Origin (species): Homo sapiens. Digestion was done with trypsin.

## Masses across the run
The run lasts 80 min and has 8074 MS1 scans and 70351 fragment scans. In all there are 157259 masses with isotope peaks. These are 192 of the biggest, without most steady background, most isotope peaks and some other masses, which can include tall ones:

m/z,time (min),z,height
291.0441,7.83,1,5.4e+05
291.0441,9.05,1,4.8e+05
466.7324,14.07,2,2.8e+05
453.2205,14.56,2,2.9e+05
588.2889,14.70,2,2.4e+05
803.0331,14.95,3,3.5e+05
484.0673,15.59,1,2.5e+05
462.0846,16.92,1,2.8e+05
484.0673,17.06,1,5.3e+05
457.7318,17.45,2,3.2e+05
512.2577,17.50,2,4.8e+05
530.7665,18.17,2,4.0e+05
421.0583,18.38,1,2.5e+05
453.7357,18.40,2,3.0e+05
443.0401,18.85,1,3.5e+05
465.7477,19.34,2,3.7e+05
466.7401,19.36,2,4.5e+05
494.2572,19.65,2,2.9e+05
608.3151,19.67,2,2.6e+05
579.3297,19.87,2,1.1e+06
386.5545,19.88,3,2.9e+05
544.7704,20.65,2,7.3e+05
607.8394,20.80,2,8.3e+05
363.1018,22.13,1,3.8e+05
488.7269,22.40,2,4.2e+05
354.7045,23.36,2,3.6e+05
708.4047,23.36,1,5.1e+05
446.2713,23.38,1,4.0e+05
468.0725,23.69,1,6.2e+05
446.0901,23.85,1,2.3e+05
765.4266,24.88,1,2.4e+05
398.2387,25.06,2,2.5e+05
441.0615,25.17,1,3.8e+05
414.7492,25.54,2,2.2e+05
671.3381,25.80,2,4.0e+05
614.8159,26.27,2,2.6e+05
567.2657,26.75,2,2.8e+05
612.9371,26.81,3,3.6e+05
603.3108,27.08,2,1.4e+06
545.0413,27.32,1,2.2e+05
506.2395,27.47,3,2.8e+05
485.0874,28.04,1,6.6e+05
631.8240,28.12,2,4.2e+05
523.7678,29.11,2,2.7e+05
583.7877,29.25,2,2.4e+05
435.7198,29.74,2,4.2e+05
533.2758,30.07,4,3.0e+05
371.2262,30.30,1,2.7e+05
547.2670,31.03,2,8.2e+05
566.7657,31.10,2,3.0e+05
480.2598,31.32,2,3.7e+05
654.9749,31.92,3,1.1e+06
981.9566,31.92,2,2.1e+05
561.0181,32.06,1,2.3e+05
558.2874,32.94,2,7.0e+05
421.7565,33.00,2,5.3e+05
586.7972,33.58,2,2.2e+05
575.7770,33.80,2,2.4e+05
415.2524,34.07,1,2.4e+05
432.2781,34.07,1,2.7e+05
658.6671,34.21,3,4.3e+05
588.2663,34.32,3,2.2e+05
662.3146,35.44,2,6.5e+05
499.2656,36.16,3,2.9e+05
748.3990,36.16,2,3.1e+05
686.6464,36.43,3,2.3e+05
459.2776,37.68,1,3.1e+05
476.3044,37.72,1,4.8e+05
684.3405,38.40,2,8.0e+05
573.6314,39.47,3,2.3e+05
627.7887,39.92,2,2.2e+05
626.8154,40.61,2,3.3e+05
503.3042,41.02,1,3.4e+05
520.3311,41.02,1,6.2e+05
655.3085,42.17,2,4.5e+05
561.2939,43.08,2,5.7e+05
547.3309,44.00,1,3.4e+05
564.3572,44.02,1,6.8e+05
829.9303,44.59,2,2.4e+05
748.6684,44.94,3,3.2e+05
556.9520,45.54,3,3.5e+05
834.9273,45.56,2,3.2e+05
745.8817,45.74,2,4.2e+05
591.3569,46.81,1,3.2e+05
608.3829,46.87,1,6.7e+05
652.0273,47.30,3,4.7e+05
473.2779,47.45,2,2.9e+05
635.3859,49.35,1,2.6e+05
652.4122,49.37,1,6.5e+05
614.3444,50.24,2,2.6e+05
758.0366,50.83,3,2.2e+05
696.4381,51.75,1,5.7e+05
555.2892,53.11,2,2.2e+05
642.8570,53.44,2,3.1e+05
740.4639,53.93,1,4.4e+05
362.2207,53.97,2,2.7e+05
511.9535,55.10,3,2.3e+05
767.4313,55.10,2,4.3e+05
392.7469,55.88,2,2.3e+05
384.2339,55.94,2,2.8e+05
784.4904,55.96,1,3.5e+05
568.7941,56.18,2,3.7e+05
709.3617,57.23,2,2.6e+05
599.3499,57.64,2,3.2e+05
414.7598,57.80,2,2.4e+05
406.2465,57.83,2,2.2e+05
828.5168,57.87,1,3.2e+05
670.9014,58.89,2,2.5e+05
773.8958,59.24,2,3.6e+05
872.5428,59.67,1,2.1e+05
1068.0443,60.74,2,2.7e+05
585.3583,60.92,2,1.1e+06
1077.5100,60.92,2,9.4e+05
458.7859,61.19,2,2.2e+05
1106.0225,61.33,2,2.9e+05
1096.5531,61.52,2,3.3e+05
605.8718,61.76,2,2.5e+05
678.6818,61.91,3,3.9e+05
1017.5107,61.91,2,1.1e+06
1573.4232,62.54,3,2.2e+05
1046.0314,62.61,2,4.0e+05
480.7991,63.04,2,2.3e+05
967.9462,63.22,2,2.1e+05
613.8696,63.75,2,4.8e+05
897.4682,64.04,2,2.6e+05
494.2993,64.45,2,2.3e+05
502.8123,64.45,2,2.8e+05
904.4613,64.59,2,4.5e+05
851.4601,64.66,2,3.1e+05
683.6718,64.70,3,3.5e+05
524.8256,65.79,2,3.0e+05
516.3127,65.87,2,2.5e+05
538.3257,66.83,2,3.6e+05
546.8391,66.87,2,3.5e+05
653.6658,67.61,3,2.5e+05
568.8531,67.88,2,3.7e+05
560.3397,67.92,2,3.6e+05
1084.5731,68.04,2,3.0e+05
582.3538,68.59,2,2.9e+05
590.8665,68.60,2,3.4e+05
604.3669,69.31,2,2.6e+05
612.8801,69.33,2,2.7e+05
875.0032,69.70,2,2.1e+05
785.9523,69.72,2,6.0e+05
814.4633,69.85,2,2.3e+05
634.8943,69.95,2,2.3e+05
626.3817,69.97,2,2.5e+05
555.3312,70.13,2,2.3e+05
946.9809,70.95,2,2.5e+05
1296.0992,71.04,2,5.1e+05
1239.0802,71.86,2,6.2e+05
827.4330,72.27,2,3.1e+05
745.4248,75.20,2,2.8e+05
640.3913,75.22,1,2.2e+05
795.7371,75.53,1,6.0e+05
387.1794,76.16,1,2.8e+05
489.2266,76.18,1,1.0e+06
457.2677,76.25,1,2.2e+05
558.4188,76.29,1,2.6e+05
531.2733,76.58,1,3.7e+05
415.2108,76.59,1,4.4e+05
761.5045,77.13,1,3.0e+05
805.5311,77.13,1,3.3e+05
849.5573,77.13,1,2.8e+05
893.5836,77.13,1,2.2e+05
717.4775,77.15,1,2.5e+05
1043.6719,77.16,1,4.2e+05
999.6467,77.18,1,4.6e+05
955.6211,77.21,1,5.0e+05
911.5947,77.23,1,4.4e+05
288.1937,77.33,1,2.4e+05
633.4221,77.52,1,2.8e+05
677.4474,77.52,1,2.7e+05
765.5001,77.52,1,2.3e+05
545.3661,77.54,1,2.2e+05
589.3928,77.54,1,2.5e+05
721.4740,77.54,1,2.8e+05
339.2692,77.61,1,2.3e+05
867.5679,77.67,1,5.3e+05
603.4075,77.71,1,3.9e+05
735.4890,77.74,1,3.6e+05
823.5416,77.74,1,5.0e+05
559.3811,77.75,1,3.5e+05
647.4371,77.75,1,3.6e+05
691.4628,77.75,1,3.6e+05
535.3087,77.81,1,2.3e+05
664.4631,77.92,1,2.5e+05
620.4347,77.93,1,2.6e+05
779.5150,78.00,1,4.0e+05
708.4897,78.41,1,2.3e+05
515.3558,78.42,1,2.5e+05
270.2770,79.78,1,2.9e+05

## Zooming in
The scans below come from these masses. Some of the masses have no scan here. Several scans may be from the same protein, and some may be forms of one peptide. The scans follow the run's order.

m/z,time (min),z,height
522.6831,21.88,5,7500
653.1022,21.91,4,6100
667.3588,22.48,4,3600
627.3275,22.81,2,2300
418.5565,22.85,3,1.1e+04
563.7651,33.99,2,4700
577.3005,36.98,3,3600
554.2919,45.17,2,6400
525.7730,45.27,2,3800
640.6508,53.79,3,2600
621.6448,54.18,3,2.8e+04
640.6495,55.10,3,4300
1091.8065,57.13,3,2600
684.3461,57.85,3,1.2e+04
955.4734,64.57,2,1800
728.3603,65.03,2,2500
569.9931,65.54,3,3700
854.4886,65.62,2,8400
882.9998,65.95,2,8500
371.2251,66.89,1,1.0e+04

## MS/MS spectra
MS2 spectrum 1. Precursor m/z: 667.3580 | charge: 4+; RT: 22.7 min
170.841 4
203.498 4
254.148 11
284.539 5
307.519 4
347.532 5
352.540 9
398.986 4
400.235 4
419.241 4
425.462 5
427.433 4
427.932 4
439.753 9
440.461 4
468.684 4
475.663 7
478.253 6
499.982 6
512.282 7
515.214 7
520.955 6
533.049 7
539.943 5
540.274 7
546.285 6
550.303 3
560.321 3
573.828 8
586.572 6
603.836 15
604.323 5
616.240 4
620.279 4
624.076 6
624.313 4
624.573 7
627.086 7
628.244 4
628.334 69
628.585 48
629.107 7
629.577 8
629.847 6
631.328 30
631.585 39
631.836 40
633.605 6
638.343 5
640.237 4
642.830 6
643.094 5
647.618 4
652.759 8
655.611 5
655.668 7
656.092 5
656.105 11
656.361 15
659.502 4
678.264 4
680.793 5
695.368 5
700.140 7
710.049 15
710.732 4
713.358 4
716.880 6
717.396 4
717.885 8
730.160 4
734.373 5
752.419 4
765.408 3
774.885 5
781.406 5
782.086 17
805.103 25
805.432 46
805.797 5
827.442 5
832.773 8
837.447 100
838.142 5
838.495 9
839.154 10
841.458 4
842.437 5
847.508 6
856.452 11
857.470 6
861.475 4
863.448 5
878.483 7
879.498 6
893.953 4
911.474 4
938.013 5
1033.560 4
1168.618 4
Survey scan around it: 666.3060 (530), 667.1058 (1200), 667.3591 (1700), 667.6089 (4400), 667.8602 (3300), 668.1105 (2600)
Assignments: no assignments
Candidate peptides: none found

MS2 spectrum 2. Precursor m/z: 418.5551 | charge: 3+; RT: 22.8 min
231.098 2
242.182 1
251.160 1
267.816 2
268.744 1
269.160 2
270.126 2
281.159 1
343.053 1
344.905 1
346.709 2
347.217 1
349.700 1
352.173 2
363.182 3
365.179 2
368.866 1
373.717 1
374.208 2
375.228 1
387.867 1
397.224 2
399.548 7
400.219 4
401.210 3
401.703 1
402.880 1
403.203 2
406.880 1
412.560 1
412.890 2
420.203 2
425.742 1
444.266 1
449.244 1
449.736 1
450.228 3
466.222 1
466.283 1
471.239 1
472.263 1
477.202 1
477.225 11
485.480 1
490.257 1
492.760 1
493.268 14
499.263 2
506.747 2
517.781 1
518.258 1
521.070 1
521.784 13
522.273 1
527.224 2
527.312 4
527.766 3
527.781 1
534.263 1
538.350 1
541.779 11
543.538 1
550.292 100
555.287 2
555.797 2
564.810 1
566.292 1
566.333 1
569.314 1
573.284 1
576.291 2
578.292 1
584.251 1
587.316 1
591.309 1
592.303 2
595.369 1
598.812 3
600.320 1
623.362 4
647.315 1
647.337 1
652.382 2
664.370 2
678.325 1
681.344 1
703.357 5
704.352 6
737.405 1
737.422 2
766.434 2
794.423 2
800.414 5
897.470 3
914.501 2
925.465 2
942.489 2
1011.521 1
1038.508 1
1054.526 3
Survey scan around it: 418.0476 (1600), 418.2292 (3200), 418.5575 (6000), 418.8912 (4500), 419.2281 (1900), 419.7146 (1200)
Assignments:
y12++ 550.292
y10++ 493.268
y11++ 521.784
y5+ 477.225
y12-NH3++ 541.779
y13+++ 399.548
y8+ 704.352
y13++ 598.812
y3+ 363.182
y4+ 420.203
y7+ 647.337
y6-NH3+ 573.284
precursor-H2O+++ 412.560
Candidate peptides:
- GPGGPR[Dimethyl]GGLGGGMR	fairly high
Source protein: Ras GTPase-activating protein-binding protein 1 (G3BP1, Q13283)

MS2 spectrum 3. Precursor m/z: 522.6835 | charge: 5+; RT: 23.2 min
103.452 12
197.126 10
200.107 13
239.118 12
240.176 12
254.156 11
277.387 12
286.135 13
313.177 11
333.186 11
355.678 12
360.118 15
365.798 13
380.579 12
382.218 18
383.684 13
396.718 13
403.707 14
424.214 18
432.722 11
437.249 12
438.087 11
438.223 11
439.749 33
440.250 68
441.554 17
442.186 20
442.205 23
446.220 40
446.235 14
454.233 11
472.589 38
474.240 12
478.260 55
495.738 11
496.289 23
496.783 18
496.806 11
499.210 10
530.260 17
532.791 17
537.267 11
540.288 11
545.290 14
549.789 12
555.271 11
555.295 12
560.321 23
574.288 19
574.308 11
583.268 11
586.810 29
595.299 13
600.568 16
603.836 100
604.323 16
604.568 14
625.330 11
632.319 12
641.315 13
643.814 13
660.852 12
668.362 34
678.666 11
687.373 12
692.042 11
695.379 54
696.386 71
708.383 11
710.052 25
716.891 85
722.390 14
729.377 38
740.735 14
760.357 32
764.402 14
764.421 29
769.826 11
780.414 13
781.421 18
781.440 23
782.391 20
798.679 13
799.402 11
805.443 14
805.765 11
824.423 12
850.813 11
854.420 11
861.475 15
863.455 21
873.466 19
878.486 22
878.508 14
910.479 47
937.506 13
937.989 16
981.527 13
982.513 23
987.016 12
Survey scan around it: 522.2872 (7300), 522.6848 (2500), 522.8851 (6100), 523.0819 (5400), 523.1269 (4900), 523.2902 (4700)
Assignments:
y10++ 603.836
y12++ 716.891
y12+++ 478.260
int(PRPESK) 695.379
y11++ 668.362
y7++ 439.749
y6-NH3+ 764.421
y9++ 560.321
y8++ 496.289
y6+ 781.440
y7+ 878.486
y20+++ 781.421
y3-H2O+ 382.218
y7-NH3+ 861.475
y16++ 937.506
y16+++ 625.330
int(PESQI) 555.271
y12-NH3++ 708.383
b15+++ 540.288
b2+ 197.126
Candidate peptides:
- VPASQPRPESKPESQIPPQRPQR	fairly high
Source protein: Ras GTPase-activating protein-binding protein 1 (G3BP1, Q13283)

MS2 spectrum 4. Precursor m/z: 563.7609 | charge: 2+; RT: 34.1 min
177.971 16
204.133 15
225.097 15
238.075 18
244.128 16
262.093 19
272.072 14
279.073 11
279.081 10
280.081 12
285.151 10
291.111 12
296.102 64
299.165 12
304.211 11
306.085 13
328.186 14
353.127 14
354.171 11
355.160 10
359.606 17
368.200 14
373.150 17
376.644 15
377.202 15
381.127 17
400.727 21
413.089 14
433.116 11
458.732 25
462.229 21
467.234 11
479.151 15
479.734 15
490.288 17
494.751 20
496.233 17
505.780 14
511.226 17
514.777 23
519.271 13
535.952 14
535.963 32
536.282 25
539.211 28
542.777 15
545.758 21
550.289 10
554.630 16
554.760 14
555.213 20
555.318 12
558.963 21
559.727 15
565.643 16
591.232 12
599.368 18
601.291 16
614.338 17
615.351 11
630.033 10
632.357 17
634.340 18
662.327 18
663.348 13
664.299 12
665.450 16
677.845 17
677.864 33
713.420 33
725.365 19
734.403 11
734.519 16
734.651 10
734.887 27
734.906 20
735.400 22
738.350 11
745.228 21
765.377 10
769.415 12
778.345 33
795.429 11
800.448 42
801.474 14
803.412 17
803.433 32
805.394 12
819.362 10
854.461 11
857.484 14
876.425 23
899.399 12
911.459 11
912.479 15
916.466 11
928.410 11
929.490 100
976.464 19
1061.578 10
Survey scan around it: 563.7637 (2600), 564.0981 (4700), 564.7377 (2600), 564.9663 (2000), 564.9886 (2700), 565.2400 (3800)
Assignments:
a2+ 296.102
y8+ 803.433
b3+ 381.127
y6-H2O+ 614.338
y6+ 632.357
y2+ 204.133
a3+ 353.127
precursor-H2O++ 554.760
b2-H2O+ 306.085
y5+ 519.271
b5-NH3+ 591.232
Candidate peptides:
- C[Carbamidomethyl]YGNISDLGK	low
Source protein: 2-oxoisovalerate dehydrogenase subunit alpha, mitochondrial (BCKDHA, P12694), if the peptide is right

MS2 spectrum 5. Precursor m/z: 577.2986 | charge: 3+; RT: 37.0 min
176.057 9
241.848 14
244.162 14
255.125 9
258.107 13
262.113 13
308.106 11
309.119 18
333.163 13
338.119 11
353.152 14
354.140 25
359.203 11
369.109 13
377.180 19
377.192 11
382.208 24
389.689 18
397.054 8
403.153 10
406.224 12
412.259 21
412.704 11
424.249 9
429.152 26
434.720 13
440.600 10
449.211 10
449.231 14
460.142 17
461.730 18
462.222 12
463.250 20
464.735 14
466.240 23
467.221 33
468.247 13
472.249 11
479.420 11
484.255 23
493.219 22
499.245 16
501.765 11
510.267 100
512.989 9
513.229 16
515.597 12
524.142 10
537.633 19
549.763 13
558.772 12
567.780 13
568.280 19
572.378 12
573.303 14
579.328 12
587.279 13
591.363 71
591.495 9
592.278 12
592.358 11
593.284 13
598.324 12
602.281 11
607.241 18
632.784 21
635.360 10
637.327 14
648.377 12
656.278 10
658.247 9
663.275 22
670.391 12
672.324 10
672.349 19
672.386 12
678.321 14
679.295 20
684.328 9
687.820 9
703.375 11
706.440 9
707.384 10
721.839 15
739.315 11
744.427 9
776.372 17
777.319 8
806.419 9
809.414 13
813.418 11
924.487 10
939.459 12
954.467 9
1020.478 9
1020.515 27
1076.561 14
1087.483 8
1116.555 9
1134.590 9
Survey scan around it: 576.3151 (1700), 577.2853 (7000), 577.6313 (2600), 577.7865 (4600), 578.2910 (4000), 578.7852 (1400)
Assignments: no assignments
Candidate peptides: unidentified

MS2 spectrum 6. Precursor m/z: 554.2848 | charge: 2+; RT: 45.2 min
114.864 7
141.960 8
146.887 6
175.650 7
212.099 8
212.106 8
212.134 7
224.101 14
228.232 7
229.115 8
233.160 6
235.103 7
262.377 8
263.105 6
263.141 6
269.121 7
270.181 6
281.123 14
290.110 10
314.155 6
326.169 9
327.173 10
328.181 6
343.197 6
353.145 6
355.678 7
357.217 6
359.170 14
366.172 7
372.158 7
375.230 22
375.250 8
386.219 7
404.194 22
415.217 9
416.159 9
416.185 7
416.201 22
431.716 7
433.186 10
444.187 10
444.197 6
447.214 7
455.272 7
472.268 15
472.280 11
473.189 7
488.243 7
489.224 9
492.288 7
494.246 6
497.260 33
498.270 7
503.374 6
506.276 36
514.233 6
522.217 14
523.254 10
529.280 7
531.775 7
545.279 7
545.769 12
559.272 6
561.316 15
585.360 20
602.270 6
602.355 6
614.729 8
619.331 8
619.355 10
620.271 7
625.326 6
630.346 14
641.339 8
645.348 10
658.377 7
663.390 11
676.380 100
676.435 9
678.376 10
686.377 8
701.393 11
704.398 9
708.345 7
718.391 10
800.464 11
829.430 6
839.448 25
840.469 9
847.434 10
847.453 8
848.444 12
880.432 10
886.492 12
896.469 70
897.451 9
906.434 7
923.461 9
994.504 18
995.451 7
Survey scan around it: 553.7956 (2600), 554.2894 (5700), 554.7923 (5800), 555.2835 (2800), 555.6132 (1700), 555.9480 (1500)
Assignments:
y6+ 676.380
y8+ 896.469
y4+ 506.276
y9++ 497.260
y7+ 839.448
y3+ 375.230
precursor-NH3++ 545.769
y5+ 619.355
b2+ 212.106
precursor-H2O++ 545.279
y6-H2O+ 658.377
b3+ 269.121
y3-H2O+ 357.217
Candidate peptides:
- [Carbamidomethyl]-GPGYGIMSIR	fairly high
Source protein: 2-oxoisovalerate dehydrogenase subunit alpha, mitochondrial (BCKDHA, P12694)

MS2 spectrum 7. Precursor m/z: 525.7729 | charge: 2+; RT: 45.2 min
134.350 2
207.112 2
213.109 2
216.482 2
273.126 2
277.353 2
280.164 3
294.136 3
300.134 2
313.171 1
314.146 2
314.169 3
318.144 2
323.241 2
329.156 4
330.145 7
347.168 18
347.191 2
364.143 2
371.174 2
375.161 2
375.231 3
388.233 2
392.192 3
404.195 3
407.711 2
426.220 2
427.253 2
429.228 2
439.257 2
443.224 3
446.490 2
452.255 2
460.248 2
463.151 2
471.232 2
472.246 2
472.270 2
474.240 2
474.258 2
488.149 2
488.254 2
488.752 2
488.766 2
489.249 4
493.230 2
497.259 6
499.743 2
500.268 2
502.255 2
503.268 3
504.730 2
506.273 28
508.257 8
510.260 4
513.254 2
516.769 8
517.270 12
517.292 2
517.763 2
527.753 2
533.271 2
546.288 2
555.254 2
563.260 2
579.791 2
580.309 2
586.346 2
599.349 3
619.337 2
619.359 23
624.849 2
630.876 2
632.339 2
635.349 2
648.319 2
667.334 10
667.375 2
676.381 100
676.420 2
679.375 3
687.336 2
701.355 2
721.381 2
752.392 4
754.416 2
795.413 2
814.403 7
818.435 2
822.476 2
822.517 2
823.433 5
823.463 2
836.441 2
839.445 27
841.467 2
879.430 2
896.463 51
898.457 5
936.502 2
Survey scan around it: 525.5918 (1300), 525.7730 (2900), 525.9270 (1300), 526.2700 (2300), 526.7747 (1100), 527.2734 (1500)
Relative to scan 6, the neutral mass is about 57.02 Da lighter. The peaks in common include scan 6's y3+, y4+, y5+, y6+, y7+, y8+ and y9++.
Assignments:
y6+ 676.381
y8+ 896.463
y4+ 506.273
y7+ 839.445
y5+ 619.359
a4+ 347.168
precursor-NH3++ 517.270
precursor-H2O++ 516.769
y9++ 497.259
y4-NH3+ 489.249
y3+ 375.231
b4+ 375.161
y9-NH3++ 488.752
int(PGY) 318.144
y9-H2O++ 488.254
y8-NH3+ 879.430
Candidate peptides:
- GPGYGIMSIR	high
Source protein: 2-oxoisovalerate dehydrogenase subunit alpha, mitochondrial (BCKDHA, P12694)

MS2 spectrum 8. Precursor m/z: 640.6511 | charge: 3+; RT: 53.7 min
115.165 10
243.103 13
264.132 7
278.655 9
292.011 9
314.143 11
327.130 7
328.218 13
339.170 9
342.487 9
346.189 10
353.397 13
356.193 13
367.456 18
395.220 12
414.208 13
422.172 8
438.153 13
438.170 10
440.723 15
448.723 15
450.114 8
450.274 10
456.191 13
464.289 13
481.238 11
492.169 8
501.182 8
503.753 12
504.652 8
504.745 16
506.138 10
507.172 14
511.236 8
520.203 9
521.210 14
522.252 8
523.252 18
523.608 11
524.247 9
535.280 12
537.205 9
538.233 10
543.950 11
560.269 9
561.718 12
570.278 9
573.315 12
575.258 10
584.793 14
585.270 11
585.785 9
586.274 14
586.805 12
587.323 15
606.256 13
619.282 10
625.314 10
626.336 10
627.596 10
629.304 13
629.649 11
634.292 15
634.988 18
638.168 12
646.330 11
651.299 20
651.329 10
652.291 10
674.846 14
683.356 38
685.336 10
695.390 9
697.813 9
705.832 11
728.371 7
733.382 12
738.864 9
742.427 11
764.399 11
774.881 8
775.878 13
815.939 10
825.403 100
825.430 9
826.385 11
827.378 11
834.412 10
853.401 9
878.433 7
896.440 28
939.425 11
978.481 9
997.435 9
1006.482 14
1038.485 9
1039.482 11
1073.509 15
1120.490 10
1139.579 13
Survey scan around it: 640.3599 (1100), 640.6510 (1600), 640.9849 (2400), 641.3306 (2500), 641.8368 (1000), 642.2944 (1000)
Assignments:
y6+ 825.403
y7++ 448.723
int(LNQ) 356.193
y8-H2O++ 503.753
y12++ 733.382
b6-H2O+ 764.399
int(NQA) 314.143
b3-NH3+ 438.170
b4-H2O+ 538.233
b5-NH3+ 652.291
y4++ 278.655
a2+ 264.132
b7-H2O+ 878.433
Candidate peptides:
- QYYTLLNQAPD[Carbamidomethyl]MLHR	very low
- QYYTLLNQAPDMLH[Carbamidomethyl]R	very low
- QYYTLLNQAPDM[Carbamidomethyl]LHR	very low
Source protein: Ras GTPase-activating protein-binding protein 1 (G3BP1, Q13283), if the peptide is right

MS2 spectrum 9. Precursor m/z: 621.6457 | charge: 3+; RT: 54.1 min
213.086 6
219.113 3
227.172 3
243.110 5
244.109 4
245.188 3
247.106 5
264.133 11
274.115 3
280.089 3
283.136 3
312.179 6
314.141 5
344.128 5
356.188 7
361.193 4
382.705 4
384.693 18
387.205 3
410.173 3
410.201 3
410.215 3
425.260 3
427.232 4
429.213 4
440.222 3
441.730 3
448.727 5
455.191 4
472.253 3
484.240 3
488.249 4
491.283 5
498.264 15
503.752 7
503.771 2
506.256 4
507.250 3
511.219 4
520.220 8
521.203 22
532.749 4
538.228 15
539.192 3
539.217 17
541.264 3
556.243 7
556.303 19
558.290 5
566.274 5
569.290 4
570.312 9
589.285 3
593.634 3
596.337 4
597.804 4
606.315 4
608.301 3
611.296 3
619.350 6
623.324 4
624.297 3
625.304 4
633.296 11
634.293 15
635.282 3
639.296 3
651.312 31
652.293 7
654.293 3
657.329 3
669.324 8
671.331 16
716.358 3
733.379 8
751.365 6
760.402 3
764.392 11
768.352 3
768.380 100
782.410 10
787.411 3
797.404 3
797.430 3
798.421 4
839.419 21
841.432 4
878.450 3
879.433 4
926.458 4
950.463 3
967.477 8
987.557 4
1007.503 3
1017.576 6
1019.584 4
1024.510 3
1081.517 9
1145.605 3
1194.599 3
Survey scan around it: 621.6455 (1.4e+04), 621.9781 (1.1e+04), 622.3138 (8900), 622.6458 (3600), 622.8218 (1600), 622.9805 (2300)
Assignments:
y6+ 768.380
b5-H2O+ 651.312
y7+ 839.419
y4+ 556.303
y6++ 384.693
b4-NH3+ 539.217
y5+ 671.331
b4-H2O+ 538.228
a2+ 264.133
b6-H2O+ 764.392
b6+ 782.410
y9+ 1081.517
b5+ 669.324
y8+ 967.477
b5-NH3+ 652.293
b4+ 556.243
y2+ 312.179
int(PD) 213.086
y6-NH3+ 751.365
int(YTLL) 491.283
int(PDM) 344.128
int(NQ) 243.110
b3+ 455.191
b7-NH3+ 879.433
y9-NH3++ 532.749
y10++ 597.804
int(LNQA) 427.232
y10+ 1194.599
y10-NH3++ 589.285
y5-NH3+ 654.293
b7-H2O+ 878.450
b8+ 1024.510
y9++ 541.264
y8-NH3+ 950.463
b2-H2O+ 274.115
y3+ 425.260
y8++ 484.240
Candidate peptides:
- QYYTLLNQAPDMLHR	high
Source protein: Ras GTPase-activating protein-binding protein 1 (G3BP1, Q13283)

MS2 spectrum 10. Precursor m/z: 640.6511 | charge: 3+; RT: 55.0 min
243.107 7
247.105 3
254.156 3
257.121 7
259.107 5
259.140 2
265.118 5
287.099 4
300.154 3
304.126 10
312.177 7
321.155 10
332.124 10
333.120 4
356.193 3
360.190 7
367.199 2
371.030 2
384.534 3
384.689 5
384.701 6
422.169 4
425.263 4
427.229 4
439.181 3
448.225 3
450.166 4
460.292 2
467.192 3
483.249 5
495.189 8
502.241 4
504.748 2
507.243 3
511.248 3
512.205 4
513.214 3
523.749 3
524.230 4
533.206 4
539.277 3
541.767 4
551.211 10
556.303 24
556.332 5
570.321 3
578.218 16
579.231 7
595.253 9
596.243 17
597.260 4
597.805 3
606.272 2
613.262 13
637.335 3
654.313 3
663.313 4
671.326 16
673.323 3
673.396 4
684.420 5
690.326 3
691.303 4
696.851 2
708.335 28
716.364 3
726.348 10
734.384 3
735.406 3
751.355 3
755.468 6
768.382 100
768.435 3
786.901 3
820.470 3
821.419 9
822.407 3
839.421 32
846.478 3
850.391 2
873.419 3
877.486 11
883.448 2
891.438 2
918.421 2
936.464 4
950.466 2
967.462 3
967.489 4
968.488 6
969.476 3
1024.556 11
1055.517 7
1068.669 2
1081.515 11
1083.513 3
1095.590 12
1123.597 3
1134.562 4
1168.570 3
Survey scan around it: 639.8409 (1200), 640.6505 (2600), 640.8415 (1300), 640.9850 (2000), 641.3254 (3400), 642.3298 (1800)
Against scan 9, this peptide measures about 57.02 Da heavier. Recurring here: that scan's y2+, y3+, y4+, y5+, y6+, y6++, y8+ and y10++. Moved by the same mass: that scan's b3+ to 512.205, b4+ to 613.262, b5+ to 726.348, b6+ to 839.421, b8+ to 1081.515.
Assignments:
y6+ 768.382
b6+ 839.421
b5-H2O+ 708.335
y4+ 556.303
b4-NH3+ 596.243
y5+ 671.326
b4+ 613.262
b8+ 1081.515
a2+ 321.155
b5+ 726.348
b2-NH3+ 332.124
b4-H2O+ 595.253
b6-H2O+ 821.419
b3-NH3+ 495.189
int(NQ) 243.107
y2+ 312.177
y6++ 384.689
int(YT) 265.118
b7-NH3+ 936.464
y8+ 967.489
b9-H2O+ 1134.562
y3+ 425.263
int(LNQA) 427.229
b3+ 512.205
b14++ 873.419
y5-NH3+ 654.313
y10++ 597.805
y4-NH3+ 539.277
b6-NH3+ 822.407
int(YT-H2O) 247.105
y6-NH3+ 751.355
int(LNQ) 356.193
y8-NH3+ 950.466
Candidate peptides:
- [Carbamidomethyl]-QYYTLLNQAPDMLHR	medium
Source protein: Ras GTPase-activating protein-binding protein 1 (G3BP1, Q13283), if the peptide is right

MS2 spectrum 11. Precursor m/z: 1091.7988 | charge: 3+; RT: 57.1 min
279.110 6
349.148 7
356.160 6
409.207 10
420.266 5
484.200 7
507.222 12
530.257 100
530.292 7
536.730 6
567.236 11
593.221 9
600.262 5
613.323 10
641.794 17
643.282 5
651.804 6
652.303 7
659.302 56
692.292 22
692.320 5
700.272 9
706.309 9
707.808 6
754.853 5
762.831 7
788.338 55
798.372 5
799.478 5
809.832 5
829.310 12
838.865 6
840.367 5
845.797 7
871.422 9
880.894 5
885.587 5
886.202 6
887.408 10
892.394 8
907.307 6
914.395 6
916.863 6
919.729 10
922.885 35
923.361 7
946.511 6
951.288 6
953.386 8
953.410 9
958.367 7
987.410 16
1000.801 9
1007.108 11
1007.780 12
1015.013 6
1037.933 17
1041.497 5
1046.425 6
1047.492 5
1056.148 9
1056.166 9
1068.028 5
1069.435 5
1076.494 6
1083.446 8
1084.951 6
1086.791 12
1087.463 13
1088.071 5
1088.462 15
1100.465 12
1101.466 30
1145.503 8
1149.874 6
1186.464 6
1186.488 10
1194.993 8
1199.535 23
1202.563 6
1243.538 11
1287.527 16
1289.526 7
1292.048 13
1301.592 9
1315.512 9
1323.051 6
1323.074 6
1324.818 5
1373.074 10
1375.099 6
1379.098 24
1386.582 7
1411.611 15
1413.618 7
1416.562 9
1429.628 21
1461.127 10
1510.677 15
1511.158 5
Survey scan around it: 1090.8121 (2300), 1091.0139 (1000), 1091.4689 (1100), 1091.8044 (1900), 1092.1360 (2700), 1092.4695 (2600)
Assignments:
y4+ 530.257
y5+ 659.302
y6+ 788.338
y15++ 922.885
b10+ 1199.535
b5+ 692.292
b12+ 1429.628
y17++ 1037.933
y16++ 987.410
b12-H2O+ 1411.611
y18++ 1087.463
b9+ 1100.465
y7+ 887.408
b8+ 953.410
b4+ 593.221
b9-NH3+ 1083.446
y9+ 1145.503
int(EPQE) 484.200
b2+ 349.148
Candidate peptides:
- [Carbamidomethyl]-YQDEVFGGFVTEPQEESEEEVEEPEER	very low
Source protein: Ras GTPase-activating protein-binding protein 1 (G3BP1, Q13283), if the peptide is right

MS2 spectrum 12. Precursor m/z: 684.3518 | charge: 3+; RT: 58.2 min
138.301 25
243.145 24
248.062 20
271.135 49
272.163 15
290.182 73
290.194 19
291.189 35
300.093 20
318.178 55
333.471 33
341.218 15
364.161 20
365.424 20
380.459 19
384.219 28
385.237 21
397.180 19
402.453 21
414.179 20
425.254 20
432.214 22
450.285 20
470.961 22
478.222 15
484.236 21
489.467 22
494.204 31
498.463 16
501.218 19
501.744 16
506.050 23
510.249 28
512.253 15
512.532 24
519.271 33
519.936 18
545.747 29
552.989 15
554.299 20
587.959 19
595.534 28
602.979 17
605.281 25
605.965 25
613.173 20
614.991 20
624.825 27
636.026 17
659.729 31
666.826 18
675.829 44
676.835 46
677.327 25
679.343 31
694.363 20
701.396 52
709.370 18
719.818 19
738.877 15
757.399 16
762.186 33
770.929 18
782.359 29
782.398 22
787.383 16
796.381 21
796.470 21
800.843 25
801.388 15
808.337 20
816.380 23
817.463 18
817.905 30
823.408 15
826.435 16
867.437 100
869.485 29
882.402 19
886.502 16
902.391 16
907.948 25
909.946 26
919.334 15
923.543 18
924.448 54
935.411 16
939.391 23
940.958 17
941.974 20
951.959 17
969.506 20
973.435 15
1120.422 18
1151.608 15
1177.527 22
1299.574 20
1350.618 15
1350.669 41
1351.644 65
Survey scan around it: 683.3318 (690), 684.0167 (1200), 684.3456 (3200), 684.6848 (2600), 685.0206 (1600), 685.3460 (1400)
Assignments: no assignments
Candidate peptides: none found

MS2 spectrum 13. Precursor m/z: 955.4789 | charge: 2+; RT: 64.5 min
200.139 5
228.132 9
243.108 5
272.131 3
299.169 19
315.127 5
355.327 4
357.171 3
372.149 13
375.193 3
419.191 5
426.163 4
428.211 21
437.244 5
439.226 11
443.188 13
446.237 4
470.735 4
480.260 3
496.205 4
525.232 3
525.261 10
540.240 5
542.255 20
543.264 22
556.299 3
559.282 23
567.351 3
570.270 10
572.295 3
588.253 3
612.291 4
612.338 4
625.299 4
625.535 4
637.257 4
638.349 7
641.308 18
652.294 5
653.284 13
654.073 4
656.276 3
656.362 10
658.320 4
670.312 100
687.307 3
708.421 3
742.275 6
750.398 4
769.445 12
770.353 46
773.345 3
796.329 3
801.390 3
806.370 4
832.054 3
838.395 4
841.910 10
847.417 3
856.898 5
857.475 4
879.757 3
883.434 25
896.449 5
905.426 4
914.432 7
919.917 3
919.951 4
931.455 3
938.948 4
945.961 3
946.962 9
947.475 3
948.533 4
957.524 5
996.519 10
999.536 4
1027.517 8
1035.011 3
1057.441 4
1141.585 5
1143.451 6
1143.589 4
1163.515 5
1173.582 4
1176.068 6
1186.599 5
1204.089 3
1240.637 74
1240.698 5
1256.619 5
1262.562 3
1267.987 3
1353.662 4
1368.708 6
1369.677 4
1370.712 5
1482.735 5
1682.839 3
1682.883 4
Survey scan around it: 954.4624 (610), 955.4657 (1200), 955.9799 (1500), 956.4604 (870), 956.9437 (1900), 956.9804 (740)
Assignments:
b6+ 670.312
y10+ 1240.637
y6+ 770.353
y7+ 883.434
b4+ 428.211
b5+ 542.255
b3+ 299.169
y5+ 641.308
int(ENQ) 372.149
int(AENQ) 443.188
b6-NH3+ 653.284
y3+ 439.226
y4+ 570.270
y14++ 841.910
y8+ 996.519
precursor-NH3++ 946.962
b2+ 228.132
b9+ 1027.517
b8+ 914.432
y11+ 1368.708
b6-H2O+ 652.294
y12+ 1482.735
int(NQ) 243.108
a2+ 200.139
int(AEN) 315.127
y9+ 1143.589
y14+ 1682.839
y9++ 572.295
b5-NH3+ 525.232
Candidate peptides:
- [Carbamidomethyl]-AVAENQPFLIEAMTYR	medium
Source protein: 2-oxoisovalerate dehydrogenase subunit alpha, mitochondrial (BCKDHA, P12694), if the peptide is right

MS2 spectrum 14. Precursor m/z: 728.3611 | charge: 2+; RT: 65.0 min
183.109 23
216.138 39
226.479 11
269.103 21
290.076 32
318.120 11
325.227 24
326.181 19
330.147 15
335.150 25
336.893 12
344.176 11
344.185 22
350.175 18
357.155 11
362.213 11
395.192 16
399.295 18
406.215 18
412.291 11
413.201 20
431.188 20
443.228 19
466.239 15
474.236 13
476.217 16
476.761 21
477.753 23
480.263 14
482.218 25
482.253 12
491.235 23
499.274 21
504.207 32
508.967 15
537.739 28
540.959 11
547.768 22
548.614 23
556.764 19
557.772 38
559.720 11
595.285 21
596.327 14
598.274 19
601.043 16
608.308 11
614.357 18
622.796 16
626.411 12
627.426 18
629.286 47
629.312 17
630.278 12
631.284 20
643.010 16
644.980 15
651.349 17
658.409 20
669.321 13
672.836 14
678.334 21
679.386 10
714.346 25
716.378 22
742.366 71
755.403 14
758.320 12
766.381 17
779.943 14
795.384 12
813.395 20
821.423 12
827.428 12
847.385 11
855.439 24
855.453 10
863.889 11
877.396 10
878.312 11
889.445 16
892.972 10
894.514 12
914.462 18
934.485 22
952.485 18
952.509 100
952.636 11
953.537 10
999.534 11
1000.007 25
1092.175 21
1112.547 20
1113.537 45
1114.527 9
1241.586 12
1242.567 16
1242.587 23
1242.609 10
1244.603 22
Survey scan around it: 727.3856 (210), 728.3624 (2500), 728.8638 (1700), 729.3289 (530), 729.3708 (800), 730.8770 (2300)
Assignments:
y7+ 952.509
y5+ 742.366
y4+ 629.286
b4+ 504.207
y2+ 335.150
b6+ 714.346
y3+ 482.218
b3+ 344.185
y7++ 476.761
y8+ 1112.547
y8++ 556.764
a4+ 476.217
y10-NH3++ 669.321
b7+ 827.428
y9+ 1241.586
y2-NH3+ 318.120
y6+ 855.453
Candidate peptides:
- TLEC[Carbamidomethyl]PIIFFC[Carbamidomethyl]R	high
Source protein: 2-oxoisovalerate dehydrogenase subunit alpha, mitochondrial (BCKDHA, P12694)

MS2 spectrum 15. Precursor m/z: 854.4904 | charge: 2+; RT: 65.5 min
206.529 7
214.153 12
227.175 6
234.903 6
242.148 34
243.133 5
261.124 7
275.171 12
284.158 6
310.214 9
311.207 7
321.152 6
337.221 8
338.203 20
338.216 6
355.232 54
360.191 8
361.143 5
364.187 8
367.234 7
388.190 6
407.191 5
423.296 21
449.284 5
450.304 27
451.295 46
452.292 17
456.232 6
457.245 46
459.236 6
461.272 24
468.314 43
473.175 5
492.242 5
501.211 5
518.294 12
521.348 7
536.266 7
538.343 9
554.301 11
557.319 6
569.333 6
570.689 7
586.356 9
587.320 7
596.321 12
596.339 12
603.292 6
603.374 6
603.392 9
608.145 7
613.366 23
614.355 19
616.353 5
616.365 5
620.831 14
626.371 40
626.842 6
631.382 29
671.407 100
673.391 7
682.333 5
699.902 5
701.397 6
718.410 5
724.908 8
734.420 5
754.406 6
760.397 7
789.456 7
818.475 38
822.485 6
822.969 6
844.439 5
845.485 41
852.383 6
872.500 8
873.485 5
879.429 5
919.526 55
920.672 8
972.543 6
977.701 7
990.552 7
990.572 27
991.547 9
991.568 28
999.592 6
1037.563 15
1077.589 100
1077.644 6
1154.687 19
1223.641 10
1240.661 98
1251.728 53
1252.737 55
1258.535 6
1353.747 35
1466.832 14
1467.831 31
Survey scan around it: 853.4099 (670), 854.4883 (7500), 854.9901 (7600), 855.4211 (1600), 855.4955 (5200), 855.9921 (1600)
Assignments:
y6+ 671.407
y10+ 1077.589
y11+ 1240.661
y8+ 919.526
b3+ 355.232
b4-NH3+ 451.295
b4+ 468.314
precursor-H2O++ 845.485
y7+ 818.475
y12+ 1353.747
b2+ 242.148
b5+ 631.382
b4-H2O+ 450.304
y4+ 461.272
b5-H2O+ 613.366
b3-NH3+ 338.203
b5-NH3+ 614.355
b9+ 1037.563
y13+ 1466.832
y11++ 620.831
a2+ 214.153
y2+ 275.171
y11-NH3+ 1223.641
b8-H2O+ 872.500
b3-H2O+ 337.221
y13-H2O++ 724.908
int(LYS) 364.187
b7+ 789.456
y9+ 990.552
y9-H2O+ 972.543
b6-NH3+ 701.397
int(IL) 227.175
y5-NH3+ 557.319
b6+ 718.410
int(SATF) 407.191
b8-NH3+ 873.485
Candidate peptides:
- QILLYSATFPLSVQK	high
Source protein: Probable ATP-dependent RNA helicase DDX6 (DDX6, P26196)

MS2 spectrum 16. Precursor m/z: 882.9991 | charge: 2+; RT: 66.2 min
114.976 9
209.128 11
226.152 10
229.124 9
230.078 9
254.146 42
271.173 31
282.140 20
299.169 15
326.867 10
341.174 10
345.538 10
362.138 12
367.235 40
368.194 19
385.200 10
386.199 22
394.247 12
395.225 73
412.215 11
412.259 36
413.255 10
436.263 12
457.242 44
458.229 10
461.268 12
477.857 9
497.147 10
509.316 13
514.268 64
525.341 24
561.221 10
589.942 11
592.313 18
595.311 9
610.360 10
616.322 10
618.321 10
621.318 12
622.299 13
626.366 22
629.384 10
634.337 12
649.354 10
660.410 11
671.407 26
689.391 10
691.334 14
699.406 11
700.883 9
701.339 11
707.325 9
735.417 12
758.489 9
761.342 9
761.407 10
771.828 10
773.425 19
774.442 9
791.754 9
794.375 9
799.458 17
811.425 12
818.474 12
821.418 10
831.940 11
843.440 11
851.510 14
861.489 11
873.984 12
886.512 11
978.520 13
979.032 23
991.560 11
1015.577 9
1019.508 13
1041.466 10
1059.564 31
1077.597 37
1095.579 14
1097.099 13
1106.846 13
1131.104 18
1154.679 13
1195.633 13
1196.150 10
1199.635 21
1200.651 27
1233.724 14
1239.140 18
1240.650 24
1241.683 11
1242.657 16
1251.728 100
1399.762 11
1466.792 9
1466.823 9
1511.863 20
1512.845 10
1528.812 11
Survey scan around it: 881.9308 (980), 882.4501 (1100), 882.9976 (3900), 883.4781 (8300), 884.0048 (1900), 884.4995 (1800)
Relative to scan 15, the neutral mass is about 57.02 Da heavier. Shared peaks include scan 15's y4+, y6+, y7+, y10+, y11+ and y13+. Shifted by that mass: scan 15's b2+ to 299.169, b3+ to 412.259, b4+ to 525.341.
Assignments:
b3-NH3+ 395.225
y10+ 1077.597
b3+ 412.259
y10-H2O+ 1059.564
a2+ 271.173
y6+ 671.407
b4+ 525.341
y11+ 1240.650
b2-NH3+ 282.140
b2+ 299.169
b3-H2O+ 394.247
y4+ 461.268
y7+ 818.474
precursor-H2O++ 873.984
y13+ 1466.823
Candidate peptides:
- [Carbamidomethyl]-QILLYSATFPLSVQK	medium
Source protein: Probable ATP-dependent RNA helicase DDX6 (DDX6, P26196), if the peptide is right

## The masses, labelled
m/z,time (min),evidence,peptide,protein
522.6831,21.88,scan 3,VPASQPRPESKPESQIPPQRPQR,G3BP1
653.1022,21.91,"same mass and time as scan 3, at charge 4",VPASQPRPESKPESQIPPQRPQR,G3BP1
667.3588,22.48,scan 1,unlabelled,-
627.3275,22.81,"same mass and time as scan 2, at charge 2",GPGGPR[Dimethyl]GGLGGGMR,G3BP1
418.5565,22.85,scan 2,GPGGPR[Dimethyl]GGLGGGMR,G3BP1
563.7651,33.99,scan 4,C[Carbamidomethyl]YGNISDLGK (uncertain),"BCKDHA, if the peptide is right"
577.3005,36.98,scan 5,unlabelled,-
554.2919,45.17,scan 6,[Carbamidomethyl]-GPGYGIMSIR,BCKDHA
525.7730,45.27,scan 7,GPGYGIMSIR,BCKDHA
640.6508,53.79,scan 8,QYYTLLNQAPD[Carbamidomethyl]MLHR (only a guess),"G3BP1, if the peptide is right"
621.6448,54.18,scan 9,QYYTLLNQAPDMLHR,G3BP1
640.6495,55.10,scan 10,[Carbamidomethyl]-QYYTLLNQAPDMLHR (uncertain),"G3BP1, if the peptide is right"
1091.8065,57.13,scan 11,[Carbamidomethyl]-YQDEVFGGFVTEPQEESEEEVEEPEER (only a guess),"G3BP1, if the peptide is right"
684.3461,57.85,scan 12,unlabelled,-
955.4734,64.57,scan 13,[Carbamidomethyl]-AVAENQPFLIEAMTYR (uncertain),"BCKDHA, if the peptide is right"
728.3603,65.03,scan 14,TLEC[Carbamidomethyl]PIIFFC[Carbamidomethyl]R,BCKDHA
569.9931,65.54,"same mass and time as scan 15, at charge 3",QILLYSATFPLSVQK,DDX6
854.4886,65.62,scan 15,QILLYSATFPLSVQK,DDX6
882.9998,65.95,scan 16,[Carbamidomethyl]-QILLYSATFPLSVQK (uncertain),"DDX6, if the peptide is right"
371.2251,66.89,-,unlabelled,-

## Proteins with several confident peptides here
- Scans 2, 3 and 9: 3 peptides of Ras GTPase-activating protein-binding protein 1 (G3BP1, Q13283). These scans cover residues 18-32, 277-299 and 430-443 of its 466 residues. Scans 8, 10 and 11 may belong here too.
- Scans 6, 7 and 14: 2 peptides of 2-oxoisovalerate dehydrogenase subunit alpha, mitochondrial (BCKDHA, P12694). These scans cover residues 255-265 and 288-297 of its 445 residues. Scans 4 and 13 may belong here too.